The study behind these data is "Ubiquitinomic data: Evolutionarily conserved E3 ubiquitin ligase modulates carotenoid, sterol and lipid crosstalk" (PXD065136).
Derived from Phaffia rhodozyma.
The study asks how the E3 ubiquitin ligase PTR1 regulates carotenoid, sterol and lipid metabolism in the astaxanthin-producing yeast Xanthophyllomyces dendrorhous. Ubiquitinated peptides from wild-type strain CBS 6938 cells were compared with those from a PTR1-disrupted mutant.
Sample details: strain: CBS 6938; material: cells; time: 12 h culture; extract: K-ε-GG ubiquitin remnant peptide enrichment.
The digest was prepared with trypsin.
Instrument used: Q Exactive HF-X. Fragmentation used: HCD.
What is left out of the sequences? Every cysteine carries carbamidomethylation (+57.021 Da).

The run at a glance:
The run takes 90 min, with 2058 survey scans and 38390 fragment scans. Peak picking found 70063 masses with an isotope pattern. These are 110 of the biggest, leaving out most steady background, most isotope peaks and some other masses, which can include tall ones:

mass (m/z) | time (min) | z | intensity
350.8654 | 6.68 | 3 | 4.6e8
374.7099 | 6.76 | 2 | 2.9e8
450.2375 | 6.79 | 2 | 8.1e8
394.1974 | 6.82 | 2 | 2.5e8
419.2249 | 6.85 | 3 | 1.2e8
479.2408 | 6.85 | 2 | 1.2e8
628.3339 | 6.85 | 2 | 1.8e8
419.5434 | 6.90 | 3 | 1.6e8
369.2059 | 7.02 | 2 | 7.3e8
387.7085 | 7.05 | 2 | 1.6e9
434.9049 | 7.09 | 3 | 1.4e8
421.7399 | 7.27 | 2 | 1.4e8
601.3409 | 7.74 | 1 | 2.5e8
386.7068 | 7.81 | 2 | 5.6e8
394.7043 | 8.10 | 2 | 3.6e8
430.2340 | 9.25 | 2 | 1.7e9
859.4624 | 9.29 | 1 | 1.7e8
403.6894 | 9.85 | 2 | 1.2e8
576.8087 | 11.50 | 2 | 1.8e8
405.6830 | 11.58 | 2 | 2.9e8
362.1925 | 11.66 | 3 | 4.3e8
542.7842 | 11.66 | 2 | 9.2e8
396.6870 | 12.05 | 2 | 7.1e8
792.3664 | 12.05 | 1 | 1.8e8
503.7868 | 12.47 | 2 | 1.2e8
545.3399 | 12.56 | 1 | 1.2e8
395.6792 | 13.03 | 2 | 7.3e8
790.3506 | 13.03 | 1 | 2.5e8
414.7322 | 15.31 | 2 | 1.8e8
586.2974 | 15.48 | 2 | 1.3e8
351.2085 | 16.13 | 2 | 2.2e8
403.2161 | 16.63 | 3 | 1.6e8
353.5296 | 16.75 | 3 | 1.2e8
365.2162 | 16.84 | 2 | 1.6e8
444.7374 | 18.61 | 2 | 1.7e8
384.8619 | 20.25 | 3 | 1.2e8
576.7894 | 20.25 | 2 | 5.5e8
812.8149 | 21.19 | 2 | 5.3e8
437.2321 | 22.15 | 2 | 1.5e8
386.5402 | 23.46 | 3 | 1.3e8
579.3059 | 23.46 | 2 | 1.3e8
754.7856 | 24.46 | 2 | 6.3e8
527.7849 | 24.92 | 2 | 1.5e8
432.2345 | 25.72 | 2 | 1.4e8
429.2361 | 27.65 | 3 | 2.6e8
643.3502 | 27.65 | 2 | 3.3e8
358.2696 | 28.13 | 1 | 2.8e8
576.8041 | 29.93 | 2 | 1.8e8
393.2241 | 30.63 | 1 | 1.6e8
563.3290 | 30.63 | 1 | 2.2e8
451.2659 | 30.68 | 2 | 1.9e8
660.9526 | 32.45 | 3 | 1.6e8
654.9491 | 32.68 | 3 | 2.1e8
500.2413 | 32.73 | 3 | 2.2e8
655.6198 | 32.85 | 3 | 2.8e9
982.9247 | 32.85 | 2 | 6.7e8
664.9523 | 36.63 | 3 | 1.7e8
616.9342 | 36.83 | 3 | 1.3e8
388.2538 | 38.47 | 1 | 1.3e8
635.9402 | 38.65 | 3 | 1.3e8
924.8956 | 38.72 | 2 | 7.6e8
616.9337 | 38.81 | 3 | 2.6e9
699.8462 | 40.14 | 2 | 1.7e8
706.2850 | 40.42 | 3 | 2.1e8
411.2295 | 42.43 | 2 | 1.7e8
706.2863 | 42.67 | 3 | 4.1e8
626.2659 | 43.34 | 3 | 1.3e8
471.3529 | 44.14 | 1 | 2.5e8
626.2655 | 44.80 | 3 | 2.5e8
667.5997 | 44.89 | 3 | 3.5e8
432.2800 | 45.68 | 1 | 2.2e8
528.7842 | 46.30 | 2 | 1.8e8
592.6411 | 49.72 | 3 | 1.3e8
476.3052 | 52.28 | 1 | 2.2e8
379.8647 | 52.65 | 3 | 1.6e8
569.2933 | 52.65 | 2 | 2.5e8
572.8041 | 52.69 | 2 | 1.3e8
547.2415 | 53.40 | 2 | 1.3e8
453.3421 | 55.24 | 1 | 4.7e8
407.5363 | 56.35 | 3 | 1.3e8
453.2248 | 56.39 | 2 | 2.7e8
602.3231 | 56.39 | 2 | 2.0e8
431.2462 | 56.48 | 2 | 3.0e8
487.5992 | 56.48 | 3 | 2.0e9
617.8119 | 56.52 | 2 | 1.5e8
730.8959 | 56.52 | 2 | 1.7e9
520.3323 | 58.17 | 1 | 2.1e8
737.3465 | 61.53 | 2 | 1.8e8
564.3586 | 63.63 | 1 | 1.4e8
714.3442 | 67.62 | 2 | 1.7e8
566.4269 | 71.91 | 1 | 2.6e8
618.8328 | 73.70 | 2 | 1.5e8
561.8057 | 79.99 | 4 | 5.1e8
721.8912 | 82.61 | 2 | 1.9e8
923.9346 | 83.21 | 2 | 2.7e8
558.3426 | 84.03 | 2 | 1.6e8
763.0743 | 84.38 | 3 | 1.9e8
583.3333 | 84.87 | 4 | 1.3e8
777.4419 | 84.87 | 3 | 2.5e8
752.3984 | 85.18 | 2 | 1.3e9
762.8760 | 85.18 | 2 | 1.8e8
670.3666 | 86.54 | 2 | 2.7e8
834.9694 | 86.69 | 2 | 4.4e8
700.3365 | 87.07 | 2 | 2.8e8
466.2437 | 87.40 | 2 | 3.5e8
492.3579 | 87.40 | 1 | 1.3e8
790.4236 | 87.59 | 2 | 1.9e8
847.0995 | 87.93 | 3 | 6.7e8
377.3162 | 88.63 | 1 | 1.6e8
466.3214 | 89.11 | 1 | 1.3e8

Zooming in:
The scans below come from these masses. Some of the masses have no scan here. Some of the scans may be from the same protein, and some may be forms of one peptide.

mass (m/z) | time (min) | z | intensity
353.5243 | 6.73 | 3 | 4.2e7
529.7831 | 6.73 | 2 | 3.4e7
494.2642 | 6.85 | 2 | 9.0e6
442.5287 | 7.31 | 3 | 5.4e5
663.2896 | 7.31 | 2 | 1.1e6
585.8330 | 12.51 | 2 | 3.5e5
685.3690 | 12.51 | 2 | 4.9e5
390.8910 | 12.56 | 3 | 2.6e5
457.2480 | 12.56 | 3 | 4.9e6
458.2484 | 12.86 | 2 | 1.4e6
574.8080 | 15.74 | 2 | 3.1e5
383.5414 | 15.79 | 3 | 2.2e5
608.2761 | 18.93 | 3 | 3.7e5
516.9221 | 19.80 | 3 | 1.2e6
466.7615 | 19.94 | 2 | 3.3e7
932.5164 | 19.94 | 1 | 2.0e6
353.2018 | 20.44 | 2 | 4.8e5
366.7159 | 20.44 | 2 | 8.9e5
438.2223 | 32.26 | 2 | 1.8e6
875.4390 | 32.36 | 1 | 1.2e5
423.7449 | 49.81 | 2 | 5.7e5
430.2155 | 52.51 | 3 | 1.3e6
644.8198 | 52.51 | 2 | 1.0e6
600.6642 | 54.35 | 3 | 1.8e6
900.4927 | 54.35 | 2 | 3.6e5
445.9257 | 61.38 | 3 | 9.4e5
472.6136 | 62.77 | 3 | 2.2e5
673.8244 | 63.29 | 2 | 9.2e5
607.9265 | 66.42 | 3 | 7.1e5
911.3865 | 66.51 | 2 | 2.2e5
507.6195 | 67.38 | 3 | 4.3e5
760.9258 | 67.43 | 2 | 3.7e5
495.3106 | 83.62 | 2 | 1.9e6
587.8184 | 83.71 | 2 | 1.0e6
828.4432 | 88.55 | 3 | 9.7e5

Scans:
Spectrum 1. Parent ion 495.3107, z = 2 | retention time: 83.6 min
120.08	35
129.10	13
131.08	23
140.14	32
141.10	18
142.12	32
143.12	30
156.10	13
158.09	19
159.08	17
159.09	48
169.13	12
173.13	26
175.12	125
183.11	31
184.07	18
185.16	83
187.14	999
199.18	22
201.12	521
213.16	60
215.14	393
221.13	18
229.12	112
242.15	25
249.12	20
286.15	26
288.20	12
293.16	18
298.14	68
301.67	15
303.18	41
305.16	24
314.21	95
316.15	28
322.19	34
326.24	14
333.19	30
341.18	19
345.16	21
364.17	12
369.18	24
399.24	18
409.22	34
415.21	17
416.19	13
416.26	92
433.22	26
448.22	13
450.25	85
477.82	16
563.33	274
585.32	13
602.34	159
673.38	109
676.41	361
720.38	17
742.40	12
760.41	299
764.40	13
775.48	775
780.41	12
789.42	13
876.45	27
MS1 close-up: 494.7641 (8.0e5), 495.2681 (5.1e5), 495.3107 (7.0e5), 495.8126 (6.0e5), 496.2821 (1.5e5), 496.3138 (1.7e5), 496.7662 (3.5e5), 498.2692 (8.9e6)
Proposed sequence: TIVLIQFR (near certain)
Fragment assignments: 187.14 -> a2 | 775.48 -> y6 | 215.14 -> b2 | 676.41 -> y5 | 563.33 -> y4 | 175.12 -> y1 | 314.21 -> b3 | 450.25 -> y3 | 185.16 -> internal-IV-CO | 213.16 -> internal-IV | 120.08 -> imm. F | 322.19 -> y2 | 433.22 -> y3-NH3 | 242.15 -> internal-IQ | 305.16 -> y2-NH3 | 158.09 -> y1-NH3 | 326.24 -> internal-IVL
Probably co-isolated: DLSAWLQR [z=2] - 229.12 -> b2 | 303.18 -> y2 | 316.15 -> b3 | 416.26 -> y3 | 602.34 -> y4 | 673.38 -> y5 | 760.41 -> y6

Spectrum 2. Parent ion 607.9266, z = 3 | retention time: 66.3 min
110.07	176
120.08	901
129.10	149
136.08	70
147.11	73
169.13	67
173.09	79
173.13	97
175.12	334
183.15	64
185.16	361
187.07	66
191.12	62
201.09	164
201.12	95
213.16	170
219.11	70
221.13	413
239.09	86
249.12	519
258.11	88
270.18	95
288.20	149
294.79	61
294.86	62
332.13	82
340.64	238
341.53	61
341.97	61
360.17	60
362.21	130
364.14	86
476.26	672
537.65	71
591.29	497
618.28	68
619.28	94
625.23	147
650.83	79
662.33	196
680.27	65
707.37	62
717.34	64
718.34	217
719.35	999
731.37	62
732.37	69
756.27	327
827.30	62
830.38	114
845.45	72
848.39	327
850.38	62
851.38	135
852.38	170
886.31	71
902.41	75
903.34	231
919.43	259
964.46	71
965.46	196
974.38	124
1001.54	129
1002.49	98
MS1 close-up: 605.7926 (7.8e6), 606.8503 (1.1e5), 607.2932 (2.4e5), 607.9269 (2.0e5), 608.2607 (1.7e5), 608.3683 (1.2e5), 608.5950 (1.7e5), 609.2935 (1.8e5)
Proposed sequence: GSNHNDMFAEGADGMLR (near certain)
Fragment assignments: 719.35 -> y7 | 120.08 -> imm. F | 476.26 -> y4 | 591.29 -> y5 | 175.12 -> y1 | 756.27 -> b7 | 848.39 -> y8 | 919.43 -> y9 | 903.34 -> b8 | 662.33 -> y6 | 110.07 -> imm. H | 201.09 -> internal-AE | 288.20 -> y2 | 625.23 -> b6 | 974.38 -> b9 | 830.38 -> y8-H2O | 258.11 -> internal-AEG | 173.09 -> internal-AE-CO | 886.31 -> b8-NH3 | 219.11 -> internal-FA | 187.07 -> internal-EG | 191.12 -> internal-FA-CO

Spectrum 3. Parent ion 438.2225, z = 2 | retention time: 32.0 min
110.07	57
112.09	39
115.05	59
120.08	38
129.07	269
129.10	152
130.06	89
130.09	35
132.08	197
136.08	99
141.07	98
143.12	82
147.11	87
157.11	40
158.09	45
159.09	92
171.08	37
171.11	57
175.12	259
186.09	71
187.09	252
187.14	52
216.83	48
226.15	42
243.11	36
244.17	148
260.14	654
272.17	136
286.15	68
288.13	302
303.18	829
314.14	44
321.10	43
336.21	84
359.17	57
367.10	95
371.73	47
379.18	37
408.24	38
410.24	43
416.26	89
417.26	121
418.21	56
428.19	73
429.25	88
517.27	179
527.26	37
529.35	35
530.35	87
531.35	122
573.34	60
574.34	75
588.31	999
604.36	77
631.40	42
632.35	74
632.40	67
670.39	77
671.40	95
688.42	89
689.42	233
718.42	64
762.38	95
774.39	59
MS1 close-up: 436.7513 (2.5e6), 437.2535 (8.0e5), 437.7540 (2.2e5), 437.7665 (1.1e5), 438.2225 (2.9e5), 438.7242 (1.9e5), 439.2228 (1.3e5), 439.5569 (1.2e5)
Proposed sequence: TWAVDQR (near certain)
Fragment assignments: 588.31 -> y5 | 303.18 -> y2 | 260.14 -> a2 | 288.13 -> b2 | 175.12 -> y1 | 517.27 -> y4 | 159.09 -> imm. W | 143.12 -> internal-AV-CO | 286.15 -> y2-NH3 | 774.39 -> y6 | 171.11 -> internal-AV | 359.17 -> b3 | 418.21 -> y3 | 158.09 -> y1-NH3 | 157.11 -> y1-H2O | 112.09 -> imm. R-NH3 | 379.18 -> y6-NH3++

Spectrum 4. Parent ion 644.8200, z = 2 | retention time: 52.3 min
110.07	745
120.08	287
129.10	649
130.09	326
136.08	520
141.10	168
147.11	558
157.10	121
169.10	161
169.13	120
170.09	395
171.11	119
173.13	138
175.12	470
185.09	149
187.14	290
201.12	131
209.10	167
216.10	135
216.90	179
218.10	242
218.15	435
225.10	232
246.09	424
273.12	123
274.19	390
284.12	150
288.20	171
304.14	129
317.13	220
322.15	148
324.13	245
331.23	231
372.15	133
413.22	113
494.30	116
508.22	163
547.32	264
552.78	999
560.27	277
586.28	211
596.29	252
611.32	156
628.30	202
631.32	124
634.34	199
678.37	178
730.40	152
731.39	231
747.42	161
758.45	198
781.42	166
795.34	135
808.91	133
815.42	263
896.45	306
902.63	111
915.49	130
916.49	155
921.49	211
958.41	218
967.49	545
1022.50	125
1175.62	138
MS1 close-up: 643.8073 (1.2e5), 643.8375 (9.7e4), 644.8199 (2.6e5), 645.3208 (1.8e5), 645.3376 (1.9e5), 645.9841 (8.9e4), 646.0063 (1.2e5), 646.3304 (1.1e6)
Proposed sequence: PSHADWTYLAK (near certain)
Fragment assignments: 552.78 -> y9++ | 110.07 -> imm. H | 129.10 -> y1-H2O | 147.11 -> y1 | 967.49 -> y8 | 136.08 -> imm. Y | 218.15 -> y2 | 130.09 -> y1-NH3 | 896.45 -> y7 | 596.29 -> y10++ | 324.13 -> internal-HAD | 225.10 -> internal-SH | 331.23 -> y3 | 958.41 -> b8 | 209.10 -> internal-HA | 781.42 -> y6 | 508.22 -> b5 | 185.09 -> b2 | 322.15 -> b3 | 795.34 -> b7 | 201.12 -> y2-NH3 | 304.14 -> b3-H2O | 157.10 -> a2 | 494.30 -> y4

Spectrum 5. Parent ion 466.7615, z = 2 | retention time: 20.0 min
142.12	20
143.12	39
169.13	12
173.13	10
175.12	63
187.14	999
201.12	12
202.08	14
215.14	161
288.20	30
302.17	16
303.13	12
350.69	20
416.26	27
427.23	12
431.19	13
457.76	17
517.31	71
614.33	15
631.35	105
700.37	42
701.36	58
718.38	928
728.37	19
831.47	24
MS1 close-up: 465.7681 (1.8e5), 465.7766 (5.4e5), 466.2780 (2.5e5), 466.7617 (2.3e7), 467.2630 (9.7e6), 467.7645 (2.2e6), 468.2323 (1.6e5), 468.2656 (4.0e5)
Proposed sequence: TLSNTQIR (near certain)
Fragment assignments: 187.14 -> a2 | 718.38 -> y6 | 215.14 -> b2 | 631.35 -> y5 | 517.31 -> y4 | 175.12 -> y1 | 701.36 -> y6-NH3 | 700.37 -> y6-H2O | 288.20 -> y2 | 416.26 -> y3 | 831.47 -> y7 | 350.69 -> y6-H2O++ | 457.76 -> parent-H2O++ | 302.17 -> b3 | 614.33 -> y5-NH3 | 202.08 -> internal-SN | 431.19 -> internal-SNTQ | 201.12 -> internal-LS | 303.13 -> internal-SNT | 173.13 -> internal-LS-CO

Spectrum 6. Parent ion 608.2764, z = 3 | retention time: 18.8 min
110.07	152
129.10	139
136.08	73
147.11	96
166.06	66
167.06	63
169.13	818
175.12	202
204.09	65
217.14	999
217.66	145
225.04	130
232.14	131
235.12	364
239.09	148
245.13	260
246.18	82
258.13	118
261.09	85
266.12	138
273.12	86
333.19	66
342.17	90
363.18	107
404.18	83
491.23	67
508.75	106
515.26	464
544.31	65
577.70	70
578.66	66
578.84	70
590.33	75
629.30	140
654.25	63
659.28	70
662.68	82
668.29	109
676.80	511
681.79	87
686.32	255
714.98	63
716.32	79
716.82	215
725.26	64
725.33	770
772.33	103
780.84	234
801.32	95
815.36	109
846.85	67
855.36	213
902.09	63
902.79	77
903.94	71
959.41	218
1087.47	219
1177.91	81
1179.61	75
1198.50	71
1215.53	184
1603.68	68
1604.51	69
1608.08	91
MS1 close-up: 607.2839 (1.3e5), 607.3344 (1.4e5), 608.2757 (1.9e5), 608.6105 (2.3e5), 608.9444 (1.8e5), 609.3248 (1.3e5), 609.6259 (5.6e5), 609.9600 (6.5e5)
Proposed sequence: IMEPHQQGSEGNPNER (near certain)
Fragment assignments: 217.14 -> a2 | 725.33 -> y13++ | 676.80 -> y12++ | 515.26 -> y4 | 235.12 -> internal-PH | 245.13 -> b2 | 686.32 -> y6 | 780.84 -> y14-H2O++ | 1087.47 -> y10 | 959.41 -> y9 | 716.82 -> y13-NH3++ | 855.36 -> y15++ | 175.12 -> y1 | 1215.53 -> y11 | 110.07 -> imm. H | 629.30 -> y5 | 266.12 -> internal-HQ | 258.13 -> y4++ | 668.29 -> y12-NH3++ | 815.36 -> y7 | 363.18 -> internal-PHQ | 273.12 -> internal-QGS | 261.09 -> internal-ME | 716.32 -> y13-H2O++ | 1198.50 -> y11-NH3 | 491.23 -> internal-PHQQ | 846.85 -> y15-NH3++

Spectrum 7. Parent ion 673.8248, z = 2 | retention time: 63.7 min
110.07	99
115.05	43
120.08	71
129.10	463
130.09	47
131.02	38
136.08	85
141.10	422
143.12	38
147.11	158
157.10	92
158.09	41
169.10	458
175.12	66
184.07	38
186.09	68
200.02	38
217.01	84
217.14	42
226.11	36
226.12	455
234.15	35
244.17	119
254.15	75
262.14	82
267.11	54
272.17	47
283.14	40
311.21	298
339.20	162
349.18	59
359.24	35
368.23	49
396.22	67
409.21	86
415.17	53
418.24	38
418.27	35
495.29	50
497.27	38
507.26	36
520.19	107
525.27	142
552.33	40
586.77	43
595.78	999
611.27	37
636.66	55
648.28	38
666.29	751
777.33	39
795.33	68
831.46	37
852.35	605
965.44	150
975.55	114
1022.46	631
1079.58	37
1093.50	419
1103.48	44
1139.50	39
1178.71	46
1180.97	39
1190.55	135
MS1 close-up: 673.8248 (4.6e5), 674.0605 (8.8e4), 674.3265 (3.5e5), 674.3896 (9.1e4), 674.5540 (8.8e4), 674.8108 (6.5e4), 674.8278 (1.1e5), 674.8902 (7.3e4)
Proposed sequence: GVPAGLGEPCFDK (near certain)
Fragment assignments: 595.78 -> y11++ | 666.29 -> y5 | 1022.46 -> y9 | 852.35 -> y7 | 129.10 -> a2 | 169.10 -> internal-PA | 226.12 -> internal-PAG | 141.10 -> internal-PA-CO | 1093.50 -> y10 | 339.20 -> internal-PAGL | 147.11 -> y1 | 965.44 -> y8 | 525.27 -> internal-PAGLGE | 1190.55 -> y11 | 520.19 -> internal-PCFD | 157.10 -> b2 | 409.21 -> y3 | 262.14 -> y2 | 254.15 -> b3 | 120.08 -> imm. F | 795.33 -> y6 | 396.22 -> internal-PAGLG | 495.29 -> b6 | 130.09 -> y1-NH3 | 586.77 -> y11-H2O++ | 777.33 -> y6-H2O | 648.28 -> y5-H2O

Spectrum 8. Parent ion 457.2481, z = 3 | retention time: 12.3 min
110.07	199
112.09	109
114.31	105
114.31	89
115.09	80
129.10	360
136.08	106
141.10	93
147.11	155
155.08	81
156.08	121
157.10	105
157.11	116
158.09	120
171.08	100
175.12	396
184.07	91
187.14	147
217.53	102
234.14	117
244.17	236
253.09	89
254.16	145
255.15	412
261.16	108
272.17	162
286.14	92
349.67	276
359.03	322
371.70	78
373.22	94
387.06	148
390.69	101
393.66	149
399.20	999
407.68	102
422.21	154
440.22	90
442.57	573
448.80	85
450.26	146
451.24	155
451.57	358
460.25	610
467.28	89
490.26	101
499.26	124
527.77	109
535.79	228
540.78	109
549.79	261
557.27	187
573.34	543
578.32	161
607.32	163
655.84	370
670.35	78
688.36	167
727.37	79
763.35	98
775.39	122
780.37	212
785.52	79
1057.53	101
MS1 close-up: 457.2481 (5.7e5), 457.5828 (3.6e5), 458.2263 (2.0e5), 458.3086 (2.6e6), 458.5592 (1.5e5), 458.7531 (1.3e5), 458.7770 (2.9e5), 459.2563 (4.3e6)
Proposed sequence: RRPGQSDISTPR (near certain)
Fragment assignments: 399.20 -> b7++ | 460.25 -> y4 | 573.34 -> y5 | 255.15 -> y2-NH3 | 175.12 -> y1 | 451.57 -> parent-NH3+++ | 549.79 -> b10++ | 780.37 -> b7-NH3 | 688.36 -> y6 | 607.32 -> y11++ | 272.17 -> y2 | 578.32 -> b5-NH3 | 451.24 -> parent-H2O+++ | 450.26 -> b4-NH3 | 254.16 -> y2-H2O | 499.26 -> b9++ | 775.39 -> y7 | 158.09 -> y1-NH3 | 234.14 -> b4++ | 157.11 -> b2++ | 540.78 -> b10-H2O++ | 112.09 -> imm. R-NH3 | 1057.53 -> y10 | 390.69 -> b7-NH3++ | 490.26 -> b9-H2O++ | 373.22 -> y3 | 286.14 -> internal-STP | 467.28 -> b4 | 155.08 -> internal-PG | 670.35 -> y6-H2O

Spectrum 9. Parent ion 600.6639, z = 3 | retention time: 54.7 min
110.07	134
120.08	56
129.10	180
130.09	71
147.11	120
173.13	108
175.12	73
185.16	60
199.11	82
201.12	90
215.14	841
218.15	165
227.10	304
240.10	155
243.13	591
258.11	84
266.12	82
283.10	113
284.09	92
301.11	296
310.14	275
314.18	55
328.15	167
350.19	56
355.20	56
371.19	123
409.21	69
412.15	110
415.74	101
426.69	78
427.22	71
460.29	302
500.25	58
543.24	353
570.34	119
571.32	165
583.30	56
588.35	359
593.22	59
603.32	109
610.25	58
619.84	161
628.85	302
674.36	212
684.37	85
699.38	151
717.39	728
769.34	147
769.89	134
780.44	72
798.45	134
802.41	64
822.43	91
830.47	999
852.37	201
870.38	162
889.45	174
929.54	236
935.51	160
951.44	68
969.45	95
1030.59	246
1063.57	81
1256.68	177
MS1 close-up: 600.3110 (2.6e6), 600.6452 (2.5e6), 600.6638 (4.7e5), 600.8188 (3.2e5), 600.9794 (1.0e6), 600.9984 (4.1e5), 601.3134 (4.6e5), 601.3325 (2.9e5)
Proposed sequence: VGFKPPATISQAQQTAR (very likely)
Fragment assignments: 674.36 -> y6 | 129.10 -> a2 | 889.45 -> y8 | 798.45 -> b8 | 603.32 -> y5 | 175.12 -> y1 | 780.44 -> b8-H2O | 802.41 -> y7 | 120.08 -> imm. F

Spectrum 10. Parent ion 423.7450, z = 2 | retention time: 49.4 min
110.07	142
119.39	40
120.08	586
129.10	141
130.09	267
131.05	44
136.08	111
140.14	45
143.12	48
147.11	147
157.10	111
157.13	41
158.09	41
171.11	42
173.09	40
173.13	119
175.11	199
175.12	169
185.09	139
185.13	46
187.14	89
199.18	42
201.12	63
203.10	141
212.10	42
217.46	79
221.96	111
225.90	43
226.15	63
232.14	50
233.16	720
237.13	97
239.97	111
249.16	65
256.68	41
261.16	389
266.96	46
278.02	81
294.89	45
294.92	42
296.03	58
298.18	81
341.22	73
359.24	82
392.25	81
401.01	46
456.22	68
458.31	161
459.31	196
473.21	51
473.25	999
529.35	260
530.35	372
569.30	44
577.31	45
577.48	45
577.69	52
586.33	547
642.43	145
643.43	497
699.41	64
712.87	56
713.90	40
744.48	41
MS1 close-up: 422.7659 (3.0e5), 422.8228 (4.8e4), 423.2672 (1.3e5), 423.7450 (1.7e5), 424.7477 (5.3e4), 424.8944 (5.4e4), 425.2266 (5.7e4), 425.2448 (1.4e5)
Proposed sequence: FIIPNSR (very likely)
Fragment assignments: 473.25 -> y4 | 233.16 -> a2 | 120.08 -> imm. F | 586.33 -> y5 | 261.16 -> b2 | 175.12 -> y1 | 237.13 -> y4++ | 456.22 -> y4-NH3 | 699.41 -> y6 | 569.30 -> y5-NH3 | 212.10 -> internal-PN | 158.09 -> y1-NH3
Probably co-isolated: TTLAVALR [z=2] - 203.10 -> b2 | 359.24 -> y3 | 458.31 -> y4 | 529.35 -> y5 | 642.43 -> y6

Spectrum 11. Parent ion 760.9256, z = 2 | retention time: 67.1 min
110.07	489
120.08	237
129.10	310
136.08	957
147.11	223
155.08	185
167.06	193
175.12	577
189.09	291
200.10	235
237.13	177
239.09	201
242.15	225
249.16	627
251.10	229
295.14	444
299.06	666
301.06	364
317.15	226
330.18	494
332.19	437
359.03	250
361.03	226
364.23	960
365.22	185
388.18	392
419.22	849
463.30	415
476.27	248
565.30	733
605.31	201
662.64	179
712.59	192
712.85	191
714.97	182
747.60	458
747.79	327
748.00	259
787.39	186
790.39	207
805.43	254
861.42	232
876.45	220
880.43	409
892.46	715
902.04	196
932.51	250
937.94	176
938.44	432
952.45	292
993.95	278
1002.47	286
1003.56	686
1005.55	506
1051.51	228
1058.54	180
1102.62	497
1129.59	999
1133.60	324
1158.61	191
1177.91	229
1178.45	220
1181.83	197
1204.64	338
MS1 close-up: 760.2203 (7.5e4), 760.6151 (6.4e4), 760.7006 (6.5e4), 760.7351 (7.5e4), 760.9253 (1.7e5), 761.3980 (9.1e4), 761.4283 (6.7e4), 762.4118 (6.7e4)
Proposed sequence: ILHVSGPLDAVSK(+114.04)A (very likely)
Fragment assignments: 364.23 -> b3 | 419.22 -> y3 | 1003.56 -> b10 | 1102.62 -> b11 | 110.07 -> imm. H | 332.19 -> y2 | 463.30 -> b4 | 932.51 -> b9 | 1058.54 -> y10

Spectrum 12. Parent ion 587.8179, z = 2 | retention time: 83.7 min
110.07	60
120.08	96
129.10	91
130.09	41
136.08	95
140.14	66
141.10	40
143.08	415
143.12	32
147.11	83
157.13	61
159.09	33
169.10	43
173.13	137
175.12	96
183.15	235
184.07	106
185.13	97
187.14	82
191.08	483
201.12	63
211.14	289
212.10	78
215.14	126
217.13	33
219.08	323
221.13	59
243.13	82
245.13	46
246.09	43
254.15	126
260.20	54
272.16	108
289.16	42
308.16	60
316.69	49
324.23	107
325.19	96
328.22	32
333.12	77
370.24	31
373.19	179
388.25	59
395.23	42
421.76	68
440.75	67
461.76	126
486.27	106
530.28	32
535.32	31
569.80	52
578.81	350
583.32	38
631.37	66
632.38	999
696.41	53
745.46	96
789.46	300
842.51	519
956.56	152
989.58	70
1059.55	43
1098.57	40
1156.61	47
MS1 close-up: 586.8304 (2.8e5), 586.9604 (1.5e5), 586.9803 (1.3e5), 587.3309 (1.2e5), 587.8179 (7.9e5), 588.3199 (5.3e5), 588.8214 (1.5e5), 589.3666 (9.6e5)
Proposed sequence: SMNPLPFQLK (near certain)
Fragment assignments: 632.38 -> y5 | 842.51 -> y7 | 191.08 -> a2 | 578.81 -> parent-H2O++ | 219.08 -> b2 | 211.14 -> internal-PL | 183.15 -> internal-PL-CO | 373.19 -> internal-PFQ | 956.56 -> y8 | 486.27 -> internal-LPFQ | 120.08 -> imm. F | 325.19 -> internal-NPL | 745.46 -> y6 | 129.10 -> y1-H2O | 147.11 -> y1 | 212.10 -> internal-NP | 333.12 -> b3 | 421.76 -> y7++ | 388.25 -> y3 | 260.20 -> y2 | 696.41 -> internal-PLPFQL | 316.69 -> y5++ | 245.13 -> internal-PF | 246.09 -> internal-MN | 130.09 -> y1-NH3 | 583.32 -> internal-PLPFQ | 217.13 -> internal-PF-CO | 535.32 -> y4 | 370.24 -> y3-H2O

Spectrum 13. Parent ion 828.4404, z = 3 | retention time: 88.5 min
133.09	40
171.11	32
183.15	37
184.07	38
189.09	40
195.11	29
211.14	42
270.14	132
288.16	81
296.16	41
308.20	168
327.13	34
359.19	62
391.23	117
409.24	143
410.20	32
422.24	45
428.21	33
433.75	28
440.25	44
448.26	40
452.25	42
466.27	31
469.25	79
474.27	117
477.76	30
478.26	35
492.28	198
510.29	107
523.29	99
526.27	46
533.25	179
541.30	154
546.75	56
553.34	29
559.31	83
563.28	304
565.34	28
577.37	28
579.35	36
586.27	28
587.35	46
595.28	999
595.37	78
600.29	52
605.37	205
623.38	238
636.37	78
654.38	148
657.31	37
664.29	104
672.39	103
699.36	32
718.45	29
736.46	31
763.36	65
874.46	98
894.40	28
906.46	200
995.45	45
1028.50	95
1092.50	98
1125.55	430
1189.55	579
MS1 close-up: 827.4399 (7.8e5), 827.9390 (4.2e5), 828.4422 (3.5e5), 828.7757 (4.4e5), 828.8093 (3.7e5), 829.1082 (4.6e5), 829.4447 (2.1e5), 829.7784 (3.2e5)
Proposed sequence: TSVASLLPPITTLPPTMVMPGM(+15.99)GR (near certain)
Fragment assignments: 595.28 -> y11++ | 1189.55 -> y11 | 1125.55 -> y11-CH4SO | 563.28 -> y11-CH4SO++ | 623.38 -> internal-PPITTL | 906.46 -> y17++ | 533.25 -> y5 | 308.20 -> internal-LPP | 541.30 -> b6-H2O | 654.38 -> b7-H2O | 409.24 -> internal-PPIT | 270.14 -> b3-H2O | 510.29 -> internal-PPITT | 664.29 -> y6 | 672.39 -> b7 | 874.46 -> y17-CH4SO++ | 1092.50 -> y10 | 1028.50 -> y10-CH4SO | 559.31 -> b6 | 288.16 -> b3 | 469.25 -> y5-CH4SO | 763.36 -> y7 | 359.19 -> b4 | 546.75 -> y10++ | 600.29 -> y6-CH4SO | 526.27 -> internal-PPTMV | 995.45 -> y9 | 211.14 -> internal-LP | 296.16 -> internal-PPT | 189.09 -> b2 | 657.31 -> internal-PPTMVM | 183.15 -> internal-LP-CO | 428.21 -> b5-H2O | 699.36 -> y7-CH4SO | 171.11 -> internal-VA | 195.11 -> internal-PP | 894.40 -> y8 | 586.27 -> y11-H2O++

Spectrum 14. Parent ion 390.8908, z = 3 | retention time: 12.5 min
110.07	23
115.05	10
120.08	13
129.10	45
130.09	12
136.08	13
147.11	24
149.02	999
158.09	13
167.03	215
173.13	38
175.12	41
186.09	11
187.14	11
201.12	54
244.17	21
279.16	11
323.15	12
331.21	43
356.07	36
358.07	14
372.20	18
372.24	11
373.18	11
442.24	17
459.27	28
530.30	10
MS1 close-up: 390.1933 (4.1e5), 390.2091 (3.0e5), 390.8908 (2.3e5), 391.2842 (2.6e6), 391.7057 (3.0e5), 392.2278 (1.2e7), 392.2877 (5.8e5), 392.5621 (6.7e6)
Proposed sequence: SIKPAGSAQGVR (very likely)
Fragment assignments: 201.12 -> b2 | 331.21 -> y3 | 175.12 -> y1 | 173.13 -> a2 | 459.27 -> y4 | 442.24 -> y4-NH3 | 158.09 -> y1-NH3 | 530.30 -> y5

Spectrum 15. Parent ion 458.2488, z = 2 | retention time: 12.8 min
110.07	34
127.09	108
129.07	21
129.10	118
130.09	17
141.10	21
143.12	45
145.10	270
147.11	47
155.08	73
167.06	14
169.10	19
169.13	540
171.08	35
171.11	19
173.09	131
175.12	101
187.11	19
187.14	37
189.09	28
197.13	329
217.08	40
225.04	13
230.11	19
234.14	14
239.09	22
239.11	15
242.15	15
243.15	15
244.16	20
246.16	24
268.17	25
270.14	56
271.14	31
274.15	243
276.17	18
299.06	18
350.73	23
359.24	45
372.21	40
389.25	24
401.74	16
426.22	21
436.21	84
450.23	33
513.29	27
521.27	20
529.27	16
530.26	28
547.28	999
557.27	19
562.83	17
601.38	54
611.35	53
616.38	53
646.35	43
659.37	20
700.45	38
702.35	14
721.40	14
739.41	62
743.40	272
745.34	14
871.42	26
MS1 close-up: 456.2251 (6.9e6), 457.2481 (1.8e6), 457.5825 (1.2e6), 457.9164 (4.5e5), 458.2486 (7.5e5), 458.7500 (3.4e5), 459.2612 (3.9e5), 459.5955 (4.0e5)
Proposed sequence: TAPVPSSTR (near certain)
Fragment assignments: 547.28 -> y5 | 169.13 -> internal-PV-CO | 197.13 -> internal-PV | 743.40 -> y7 | 145.10 -> a2 | 274.15 -> y5++ | 173.09 -> b2 | 175.12 -> y1 | 155.08 -> b2-H2O | 270.14 -> b3 | 646.35 -> y6 | 372.21 -> y7++ | 171.08 -> internal-ST-H2O | 450.23 -> y4 | 530.26 -> y5-NH3 | 189.09 -> internal-ST | 268.17 -> internal-APV | 141.10 -> internal-AP-CO | 169.10 -> internal-AP | 276.17 -> y2 | 529.27 -> y5-H2O | 242.15 -> a3

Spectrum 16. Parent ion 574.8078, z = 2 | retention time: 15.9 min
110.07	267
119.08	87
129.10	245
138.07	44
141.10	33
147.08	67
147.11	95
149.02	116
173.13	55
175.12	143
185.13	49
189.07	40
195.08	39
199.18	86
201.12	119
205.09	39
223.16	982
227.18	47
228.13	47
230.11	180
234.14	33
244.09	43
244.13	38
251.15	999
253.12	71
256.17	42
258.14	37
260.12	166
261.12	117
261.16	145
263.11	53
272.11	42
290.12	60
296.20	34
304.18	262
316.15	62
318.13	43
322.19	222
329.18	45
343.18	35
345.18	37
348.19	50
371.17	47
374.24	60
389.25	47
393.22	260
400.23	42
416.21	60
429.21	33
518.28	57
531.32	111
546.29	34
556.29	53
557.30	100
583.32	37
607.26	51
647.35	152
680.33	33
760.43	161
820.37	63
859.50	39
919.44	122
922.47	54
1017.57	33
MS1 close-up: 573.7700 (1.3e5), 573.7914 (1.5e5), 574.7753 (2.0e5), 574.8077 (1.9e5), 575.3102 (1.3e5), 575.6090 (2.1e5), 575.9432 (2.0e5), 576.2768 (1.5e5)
Proposed sequence: MGTVIGK(+114.04)GGSK (very likely)
Fragment assignments: 129.10 -> y1-H2O | 760.43 -> y7 | 647.35 -> y6 | 147.11 -> y1 | 290.12 -> b3 | 348.19 -> y4 | 371.17 -> b4-H2O | 272.11 -> b3-H2O | 189.07 -> b2 | 859.50 -> y8 | 1017.57 -> y10 | 234.14 -> y2

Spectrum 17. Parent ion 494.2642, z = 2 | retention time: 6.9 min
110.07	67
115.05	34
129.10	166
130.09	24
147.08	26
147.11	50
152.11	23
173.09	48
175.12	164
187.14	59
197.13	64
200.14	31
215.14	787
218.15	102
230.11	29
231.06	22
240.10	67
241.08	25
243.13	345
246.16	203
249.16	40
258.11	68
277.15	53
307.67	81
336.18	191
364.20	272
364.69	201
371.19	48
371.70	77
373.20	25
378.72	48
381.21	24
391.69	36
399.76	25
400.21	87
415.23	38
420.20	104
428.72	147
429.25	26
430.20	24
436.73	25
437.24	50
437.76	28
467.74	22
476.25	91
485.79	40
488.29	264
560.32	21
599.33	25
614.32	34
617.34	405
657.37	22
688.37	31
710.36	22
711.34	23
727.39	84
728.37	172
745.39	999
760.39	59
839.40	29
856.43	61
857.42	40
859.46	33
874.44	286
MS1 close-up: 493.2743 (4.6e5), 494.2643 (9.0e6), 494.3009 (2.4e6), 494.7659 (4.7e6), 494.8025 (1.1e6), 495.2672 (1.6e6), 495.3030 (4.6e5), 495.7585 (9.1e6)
Proposed sequence: LEQEK(+114.04)AR (near certain)
Fragment assignments: 745.39 -> y5 | 215.14 -> a2 | 617.34 -> y4 | 243.13 -> b2 | 874.44 -> y6 | 364.20 -> y5-H2O++ | 488.29 -> y3 | 246.16 -> y2 | 364.69 -> y5-NH3++ | 728.37 -> y5-NH3 | 175.12 -> y1 | 428.72 -> y6-H2O++ | 727.39 -> y5-H2O | 258.11 -> internal-EQ | 240.10 -> internal-EQ-H2O | 856.43 -> y6-H2O | 371.19 -> b3 | 857.42 -> y6-NH3 | 230.11 -> internal-EQ-CO | 599.33 -> y4-H2O | 373.20 -> y5++

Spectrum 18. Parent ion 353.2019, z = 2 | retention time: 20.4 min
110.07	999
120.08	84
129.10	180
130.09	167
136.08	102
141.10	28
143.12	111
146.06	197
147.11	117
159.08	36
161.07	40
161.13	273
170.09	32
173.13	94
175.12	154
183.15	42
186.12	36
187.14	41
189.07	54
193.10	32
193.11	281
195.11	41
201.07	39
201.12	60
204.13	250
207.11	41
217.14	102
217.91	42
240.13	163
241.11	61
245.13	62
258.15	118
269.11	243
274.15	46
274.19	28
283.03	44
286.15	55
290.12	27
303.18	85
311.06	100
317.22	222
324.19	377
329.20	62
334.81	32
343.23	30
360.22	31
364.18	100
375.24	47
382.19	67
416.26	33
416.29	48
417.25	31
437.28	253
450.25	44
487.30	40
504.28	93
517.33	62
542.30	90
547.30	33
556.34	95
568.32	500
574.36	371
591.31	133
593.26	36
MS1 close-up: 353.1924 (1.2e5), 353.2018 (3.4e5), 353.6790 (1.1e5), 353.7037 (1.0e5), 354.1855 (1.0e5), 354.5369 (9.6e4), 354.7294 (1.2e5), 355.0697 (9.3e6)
Relative to scan 16, the neutral mass is about 443.21 Da lighter. Recurring here: that scan's b2, b3 and y1. Moved by the same mass: that scan's y6 to 204.13 (y2 here), y7 to 317.22 (y3 here), y8 to 416.29 (y4 here), y10 to 574.36 (y6 here).
Proposed sequence: MGTVIGK (near certain)
Fragment assignments: 574.36 -> y6 | 204.13 -> y2 | 317.22 -> y3 | 129.10 -> y1-H2O | 130.09 -> y1-NH3 | 147.11 -> y1 | 556.34 -> y6-H2O | 517.33 -> y5 | 189.07 -> b2 | 416.29 -> y4 | 161.07 -> a2 | 186.12 -> y2-H2O | 290.12 -> b3

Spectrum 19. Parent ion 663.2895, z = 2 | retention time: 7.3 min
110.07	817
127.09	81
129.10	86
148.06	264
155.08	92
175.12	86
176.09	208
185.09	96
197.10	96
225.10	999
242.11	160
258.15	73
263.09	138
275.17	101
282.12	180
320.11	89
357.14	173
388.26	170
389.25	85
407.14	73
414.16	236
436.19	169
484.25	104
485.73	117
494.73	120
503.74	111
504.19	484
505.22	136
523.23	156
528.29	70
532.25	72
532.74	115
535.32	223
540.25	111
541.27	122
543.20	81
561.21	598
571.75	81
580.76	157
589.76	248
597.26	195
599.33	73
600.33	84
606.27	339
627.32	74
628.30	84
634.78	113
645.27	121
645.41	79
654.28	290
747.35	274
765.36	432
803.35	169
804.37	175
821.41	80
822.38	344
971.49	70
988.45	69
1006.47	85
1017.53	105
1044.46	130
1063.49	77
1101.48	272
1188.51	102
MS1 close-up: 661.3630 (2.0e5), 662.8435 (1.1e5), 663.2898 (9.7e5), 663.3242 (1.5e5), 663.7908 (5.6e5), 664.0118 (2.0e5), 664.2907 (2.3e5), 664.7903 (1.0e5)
Proposed sequence: HSGPGSK(+114.04)GPSGDE (near certain)
Fragment assignments: 225.10 -> b2 | 110.07 -> imm. H | 561.21 -> y6 | 504.19 -> y5 | 765.36 -> b7 | 822.38 -> b8 | 654.28 -> parent-H2O++ | 747.35 -> b7-H2O | 1101.48 -> y11 | 148.06 -> y1 | 589.76 -> b12++ | 282.12 -> b3 | 804.37 -> b8-H2O | 357.14 -> internal-PSGD | 803.35 -> y7 | 436.19 -> b5 | 242.11 -> internal-SGP | 580.76 -> b12-H2O++ | 523.23 -> b6 | 263.09 -> y2 | 505.22 -> b6-H2O | 1044.46 -> y10 | 541.27 -> internal-PGSK(+114.04)G | 494.73 -> b10-H2O++ | 503.74 -> b10++ | 484.25 -> internal-PGSK(+114.04) | 1188.51 -> y12 | 185.09 -> internal-PS | 197.10 -> a2 | 155.08 -> internal-GP | 320.11 -> y3 | 1006.47 -> b10 | 127.09 -> internal-GP-CO | 543.20 -> y6-H2O | 1063.49 -> b11 | 407.14 -> y4 | 532.25 -> b11++

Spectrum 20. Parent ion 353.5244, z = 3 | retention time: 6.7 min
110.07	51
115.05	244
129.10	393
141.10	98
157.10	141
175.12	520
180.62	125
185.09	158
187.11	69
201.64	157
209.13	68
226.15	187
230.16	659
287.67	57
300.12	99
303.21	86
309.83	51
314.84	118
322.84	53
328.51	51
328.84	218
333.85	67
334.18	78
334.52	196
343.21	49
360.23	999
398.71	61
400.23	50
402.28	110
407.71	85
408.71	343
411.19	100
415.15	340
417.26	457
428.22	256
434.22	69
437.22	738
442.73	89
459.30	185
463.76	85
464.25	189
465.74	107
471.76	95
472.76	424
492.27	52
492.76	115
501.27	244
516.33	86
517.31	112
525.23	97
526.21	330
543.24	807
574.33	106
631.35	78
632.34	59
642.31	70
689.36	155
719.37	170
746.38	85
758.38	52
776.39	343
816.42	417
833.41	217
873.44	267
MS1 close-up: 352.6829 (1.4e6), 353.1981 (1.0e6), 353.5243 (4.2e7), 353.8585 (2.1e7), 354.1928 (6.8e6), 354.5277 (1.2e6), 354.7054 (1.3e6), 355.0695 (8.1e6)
Proposed sequence: KPSDDVK(+114.04)R (near certain)
Fragment assignments: 543.24 -> b5 | 175.12 -> y1 | 417.26 -> y2 | 415.15 -> internal-PSDD | 526.21 -> b5-NH3 | 428.22 -> b4 | 833.41 -> y6 | 226.15 -> b2 | 157.10 -> b3++ | 465.74 -> y7++ | 411.19 -> b4-NH3 | 300.12 -> internal-PSD | 525.23 -> b5-H2O | 516.33 -> y3 | 746.38 -> y5 | 631.35 -> y4 | 642.31 -> b6 | 400.23 -> y2-NH3

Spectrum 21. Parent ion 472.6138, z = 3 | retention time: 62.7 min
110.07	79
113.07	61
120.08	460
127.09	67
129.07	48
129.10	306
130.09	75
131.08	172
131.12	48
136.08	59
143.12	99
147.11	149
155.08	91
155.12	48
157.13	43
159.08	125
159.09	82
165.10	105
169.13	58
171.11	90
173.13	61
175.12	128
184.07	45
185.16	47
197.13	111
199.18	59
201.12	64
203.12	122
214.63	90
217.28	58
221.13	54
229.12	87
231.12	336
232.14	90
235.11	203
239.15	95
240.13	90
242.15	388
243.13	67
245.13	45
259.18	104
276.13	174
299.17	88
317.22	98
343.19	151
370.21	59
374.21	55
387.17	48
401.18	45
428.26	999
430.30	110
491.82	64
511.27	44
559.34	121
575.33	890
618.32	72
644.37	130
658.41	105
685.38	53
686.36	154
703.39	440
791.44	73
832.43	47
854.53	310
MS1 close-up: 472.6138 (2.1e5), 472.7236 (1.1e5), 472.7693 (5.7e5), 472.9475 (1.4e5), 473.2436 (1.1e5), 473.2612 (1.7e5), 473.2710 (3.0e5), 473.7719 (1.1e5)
Proposed sequence: unknown

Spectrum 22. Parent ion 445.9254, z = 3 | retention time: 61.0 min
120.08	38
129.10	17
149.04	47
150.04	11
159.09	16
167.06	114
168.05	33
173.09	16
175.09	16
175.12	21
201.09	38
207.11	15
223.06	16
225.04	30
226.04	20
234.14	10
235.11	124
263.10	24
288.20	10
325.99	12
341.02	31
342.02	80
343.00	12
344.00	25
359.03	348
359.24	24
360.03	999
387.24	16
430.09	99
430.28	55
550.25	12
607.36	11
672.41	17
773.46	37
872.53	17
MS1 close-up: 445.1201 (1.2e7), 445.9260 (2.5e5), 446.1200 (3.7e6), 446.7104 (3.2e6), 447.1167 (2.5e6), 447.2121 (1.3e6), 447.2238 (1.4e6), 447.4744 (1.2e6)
Proposed sequence: ILHVSGPLDAVSK (toss-up)
Fragment assignments: 129.10 -> y1-H2O | 607.36 -> b6 | 234.14 -> y2

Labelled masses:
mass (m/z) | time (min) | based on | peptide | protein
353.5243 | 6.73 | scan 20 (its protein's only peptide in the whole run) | KPSDDVK(+114.04)R | Synaptic vesicle transporter SVOP and related transporters (Major facilitator superfamily) (A0A0F7SF31) (rests on one peptide)
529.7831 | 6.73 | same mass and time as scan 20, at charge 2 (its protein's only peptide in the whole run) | KPSDDVK(+114.04)R | Synaptic vesicle transporter SVOP and related transporters (Major facilitator superfamily) (A0A0F7SF31) (rests on one peptide)
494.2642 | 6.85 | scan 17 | LEQEK(+114.04)AR | PolyC-binding proteins alphaCP-1 and related KH domain proteins (A0A0F7SRG1)
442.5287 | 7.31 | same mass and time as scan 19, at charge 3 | HSGPGSK(+114.04)GPSGDE | Chorismate synthase (A0A0F7SF34)
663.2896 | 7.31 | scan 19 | HSGPGSK(+114.04)GPSGDE | Chorismate synthase (A0A0F7SF34)
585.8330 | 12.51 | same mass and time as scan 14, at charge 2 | SIKPAGSAQGVR | Predicted 3'-5' exonuclease (A0A0F7ST55)
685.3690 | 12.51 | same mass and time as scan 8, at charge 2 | RRPGQSDISTPR | Chorismate synthase (A0A0F7SF34)
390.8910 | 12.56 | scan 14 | SIKPAGSAQGVR | Predicted 3'-5' exonuclease (A0A0F7ST55)
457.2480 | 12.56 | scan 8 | RRPGQSDISTPR | Chorismate synthase (A0A0F7SF34)
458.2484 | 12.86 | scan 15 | TAPVPSSTR | Predicted 3'-5' exonuclease (A0A0F7ST55)
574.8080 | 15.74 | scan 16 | MGTVIGK(+114.04)GGSK | PolyC-binding proteins alphaCP-1 and related KH domain proteins (A0A0F7SRG1)
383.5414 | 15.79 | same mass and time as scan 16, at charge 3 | MGTVIGK(+114.04)GGSK | PolyC-binding proteins alphaCP-1 and related KH domain proteins (A0A0F7SRG1)
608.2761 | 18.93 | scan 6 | IMEPHQQGSEGNPNER | PolyC-binding proteins alphaCP-1 and related KH domain proteins (A0A0F7SRG1)
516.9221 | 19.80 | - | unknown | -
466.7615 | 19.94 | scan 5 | TLSNTQIR | PolyC-binding proteins alphaCP-1 and related KH domain proteins (A0A0F7SRG1)
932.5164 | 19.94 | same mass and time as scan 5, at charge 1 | TLSNTQIR | PolyC-binding proteins alphaCP-1 and related KH domain proteins (A0A0F7SRG1)
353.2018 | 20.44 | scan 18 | MGTVIGK | PolyC-binding proteins alphaCP-1 and related KH domain proteins (A0A0F7SRG1)
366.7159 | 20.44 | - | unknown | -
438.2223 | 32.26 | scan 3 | TWAVDQR | Predicted 3'-5' exonuclease (A0A0F7ST55)
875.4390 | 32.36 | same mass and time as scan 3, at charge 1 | TWAVDQR | Predicted 3'-5' exonuclease (A0A0F7ST55)
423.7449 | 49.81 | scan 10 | FIIPNSR | PolyC-binding proteins alphaCP-1 and related KH domain proteins (A0A0F7SRG1)
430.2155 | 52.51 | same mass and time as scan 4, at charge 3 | PSHADWTYLAK | Chorismate synthase (A0A0F7SF34)
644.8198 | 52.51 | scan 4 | PSHADWTYLAK | Chorismate synthase (A0A0F7SF34)
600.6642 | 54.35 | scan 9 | VGFKPPATISQAQQTAR | Chorismate synthase (A0A0F7SF34)
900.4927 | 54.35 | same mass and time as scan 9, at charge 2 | VGFKPPATISQAQQTAR | Chorismate synthase (A0A0F7SF34)
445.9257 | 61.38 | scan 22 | ILHVSGPLDAVSK (uncertain) | PolyC-binding proteins alphaCP-1 and related KH domain proteins (A0A0F7SRG1), if the peptide is right
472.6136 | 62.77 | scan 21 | unknown | -
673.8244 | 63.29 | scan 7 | GVPAGLGEPCFDK | Chorismate synthase (A0A0F7SF34)
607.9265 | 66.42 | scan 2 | GSNHNDMFAEGADGMLR | Chorismate synthase (A0A0F7SF34)
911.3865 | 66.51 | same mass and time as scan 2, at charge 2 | GSNHNDMFAEGADGMLR | Chorismate synthase (A0A0F7SF34)
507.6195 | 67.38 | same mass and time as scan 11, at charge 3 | ILHVSGPLDAVSK(+114.04)A | PolyC-binding proteins alphaCP-1 and related KH domain proteins (A0A0F7SRG1)
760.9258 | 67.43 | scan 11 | ILHVSGPLDAVSK(+114.04)A | PolyC-binding proteins alphaCP-1 and related KH domain proteins (A0A0F7SRG1)
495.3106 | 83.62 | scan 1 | TIVLIQFR | Predicted 3'-5' exonuclease (A0A0F7ST55)
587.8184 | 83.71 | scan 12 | SMNPLPFQLK | Predicted 3'-5' exonuclease (A0A0F7ST55)
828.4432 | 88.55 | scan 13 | TSVASLLPPITTLPPTMVMPGM(+15.99)GR | Chorismate synthase (A0A0F7SF34)

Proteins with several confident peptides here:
- Scans 1, 3, 12, 14 and 15: 5 peptides of Predicted 3'-5' exonuclease (A0A0F7ST55, Phaffia rhodozyma). These scans cover residues 48-59, 71-79, 166-183 and 296-302 of its 355 residues.
- Scans 2, 4, 7, 8, 9, 13 and 19: 7 peptides of Chorismate synthase (A0A0F7SF34, Phaffia rhodozyma). These scans cover residues 52-63, 108-118, 244-256, 287-303, 326-342 and 387-423 of its 423 residues.
- Scans 5, 6, 10, 11, 16, 17 and 18: 7 peptides of PolyC-binding proteins alphaCP-1 and related KH domain proteins (A0A0F7SRG1, Phaffia rhodozyma). These scans cover residues 164-177, 205-222, 348-371 and 393-399 of its 402 residues. Scan 22 may belong here too.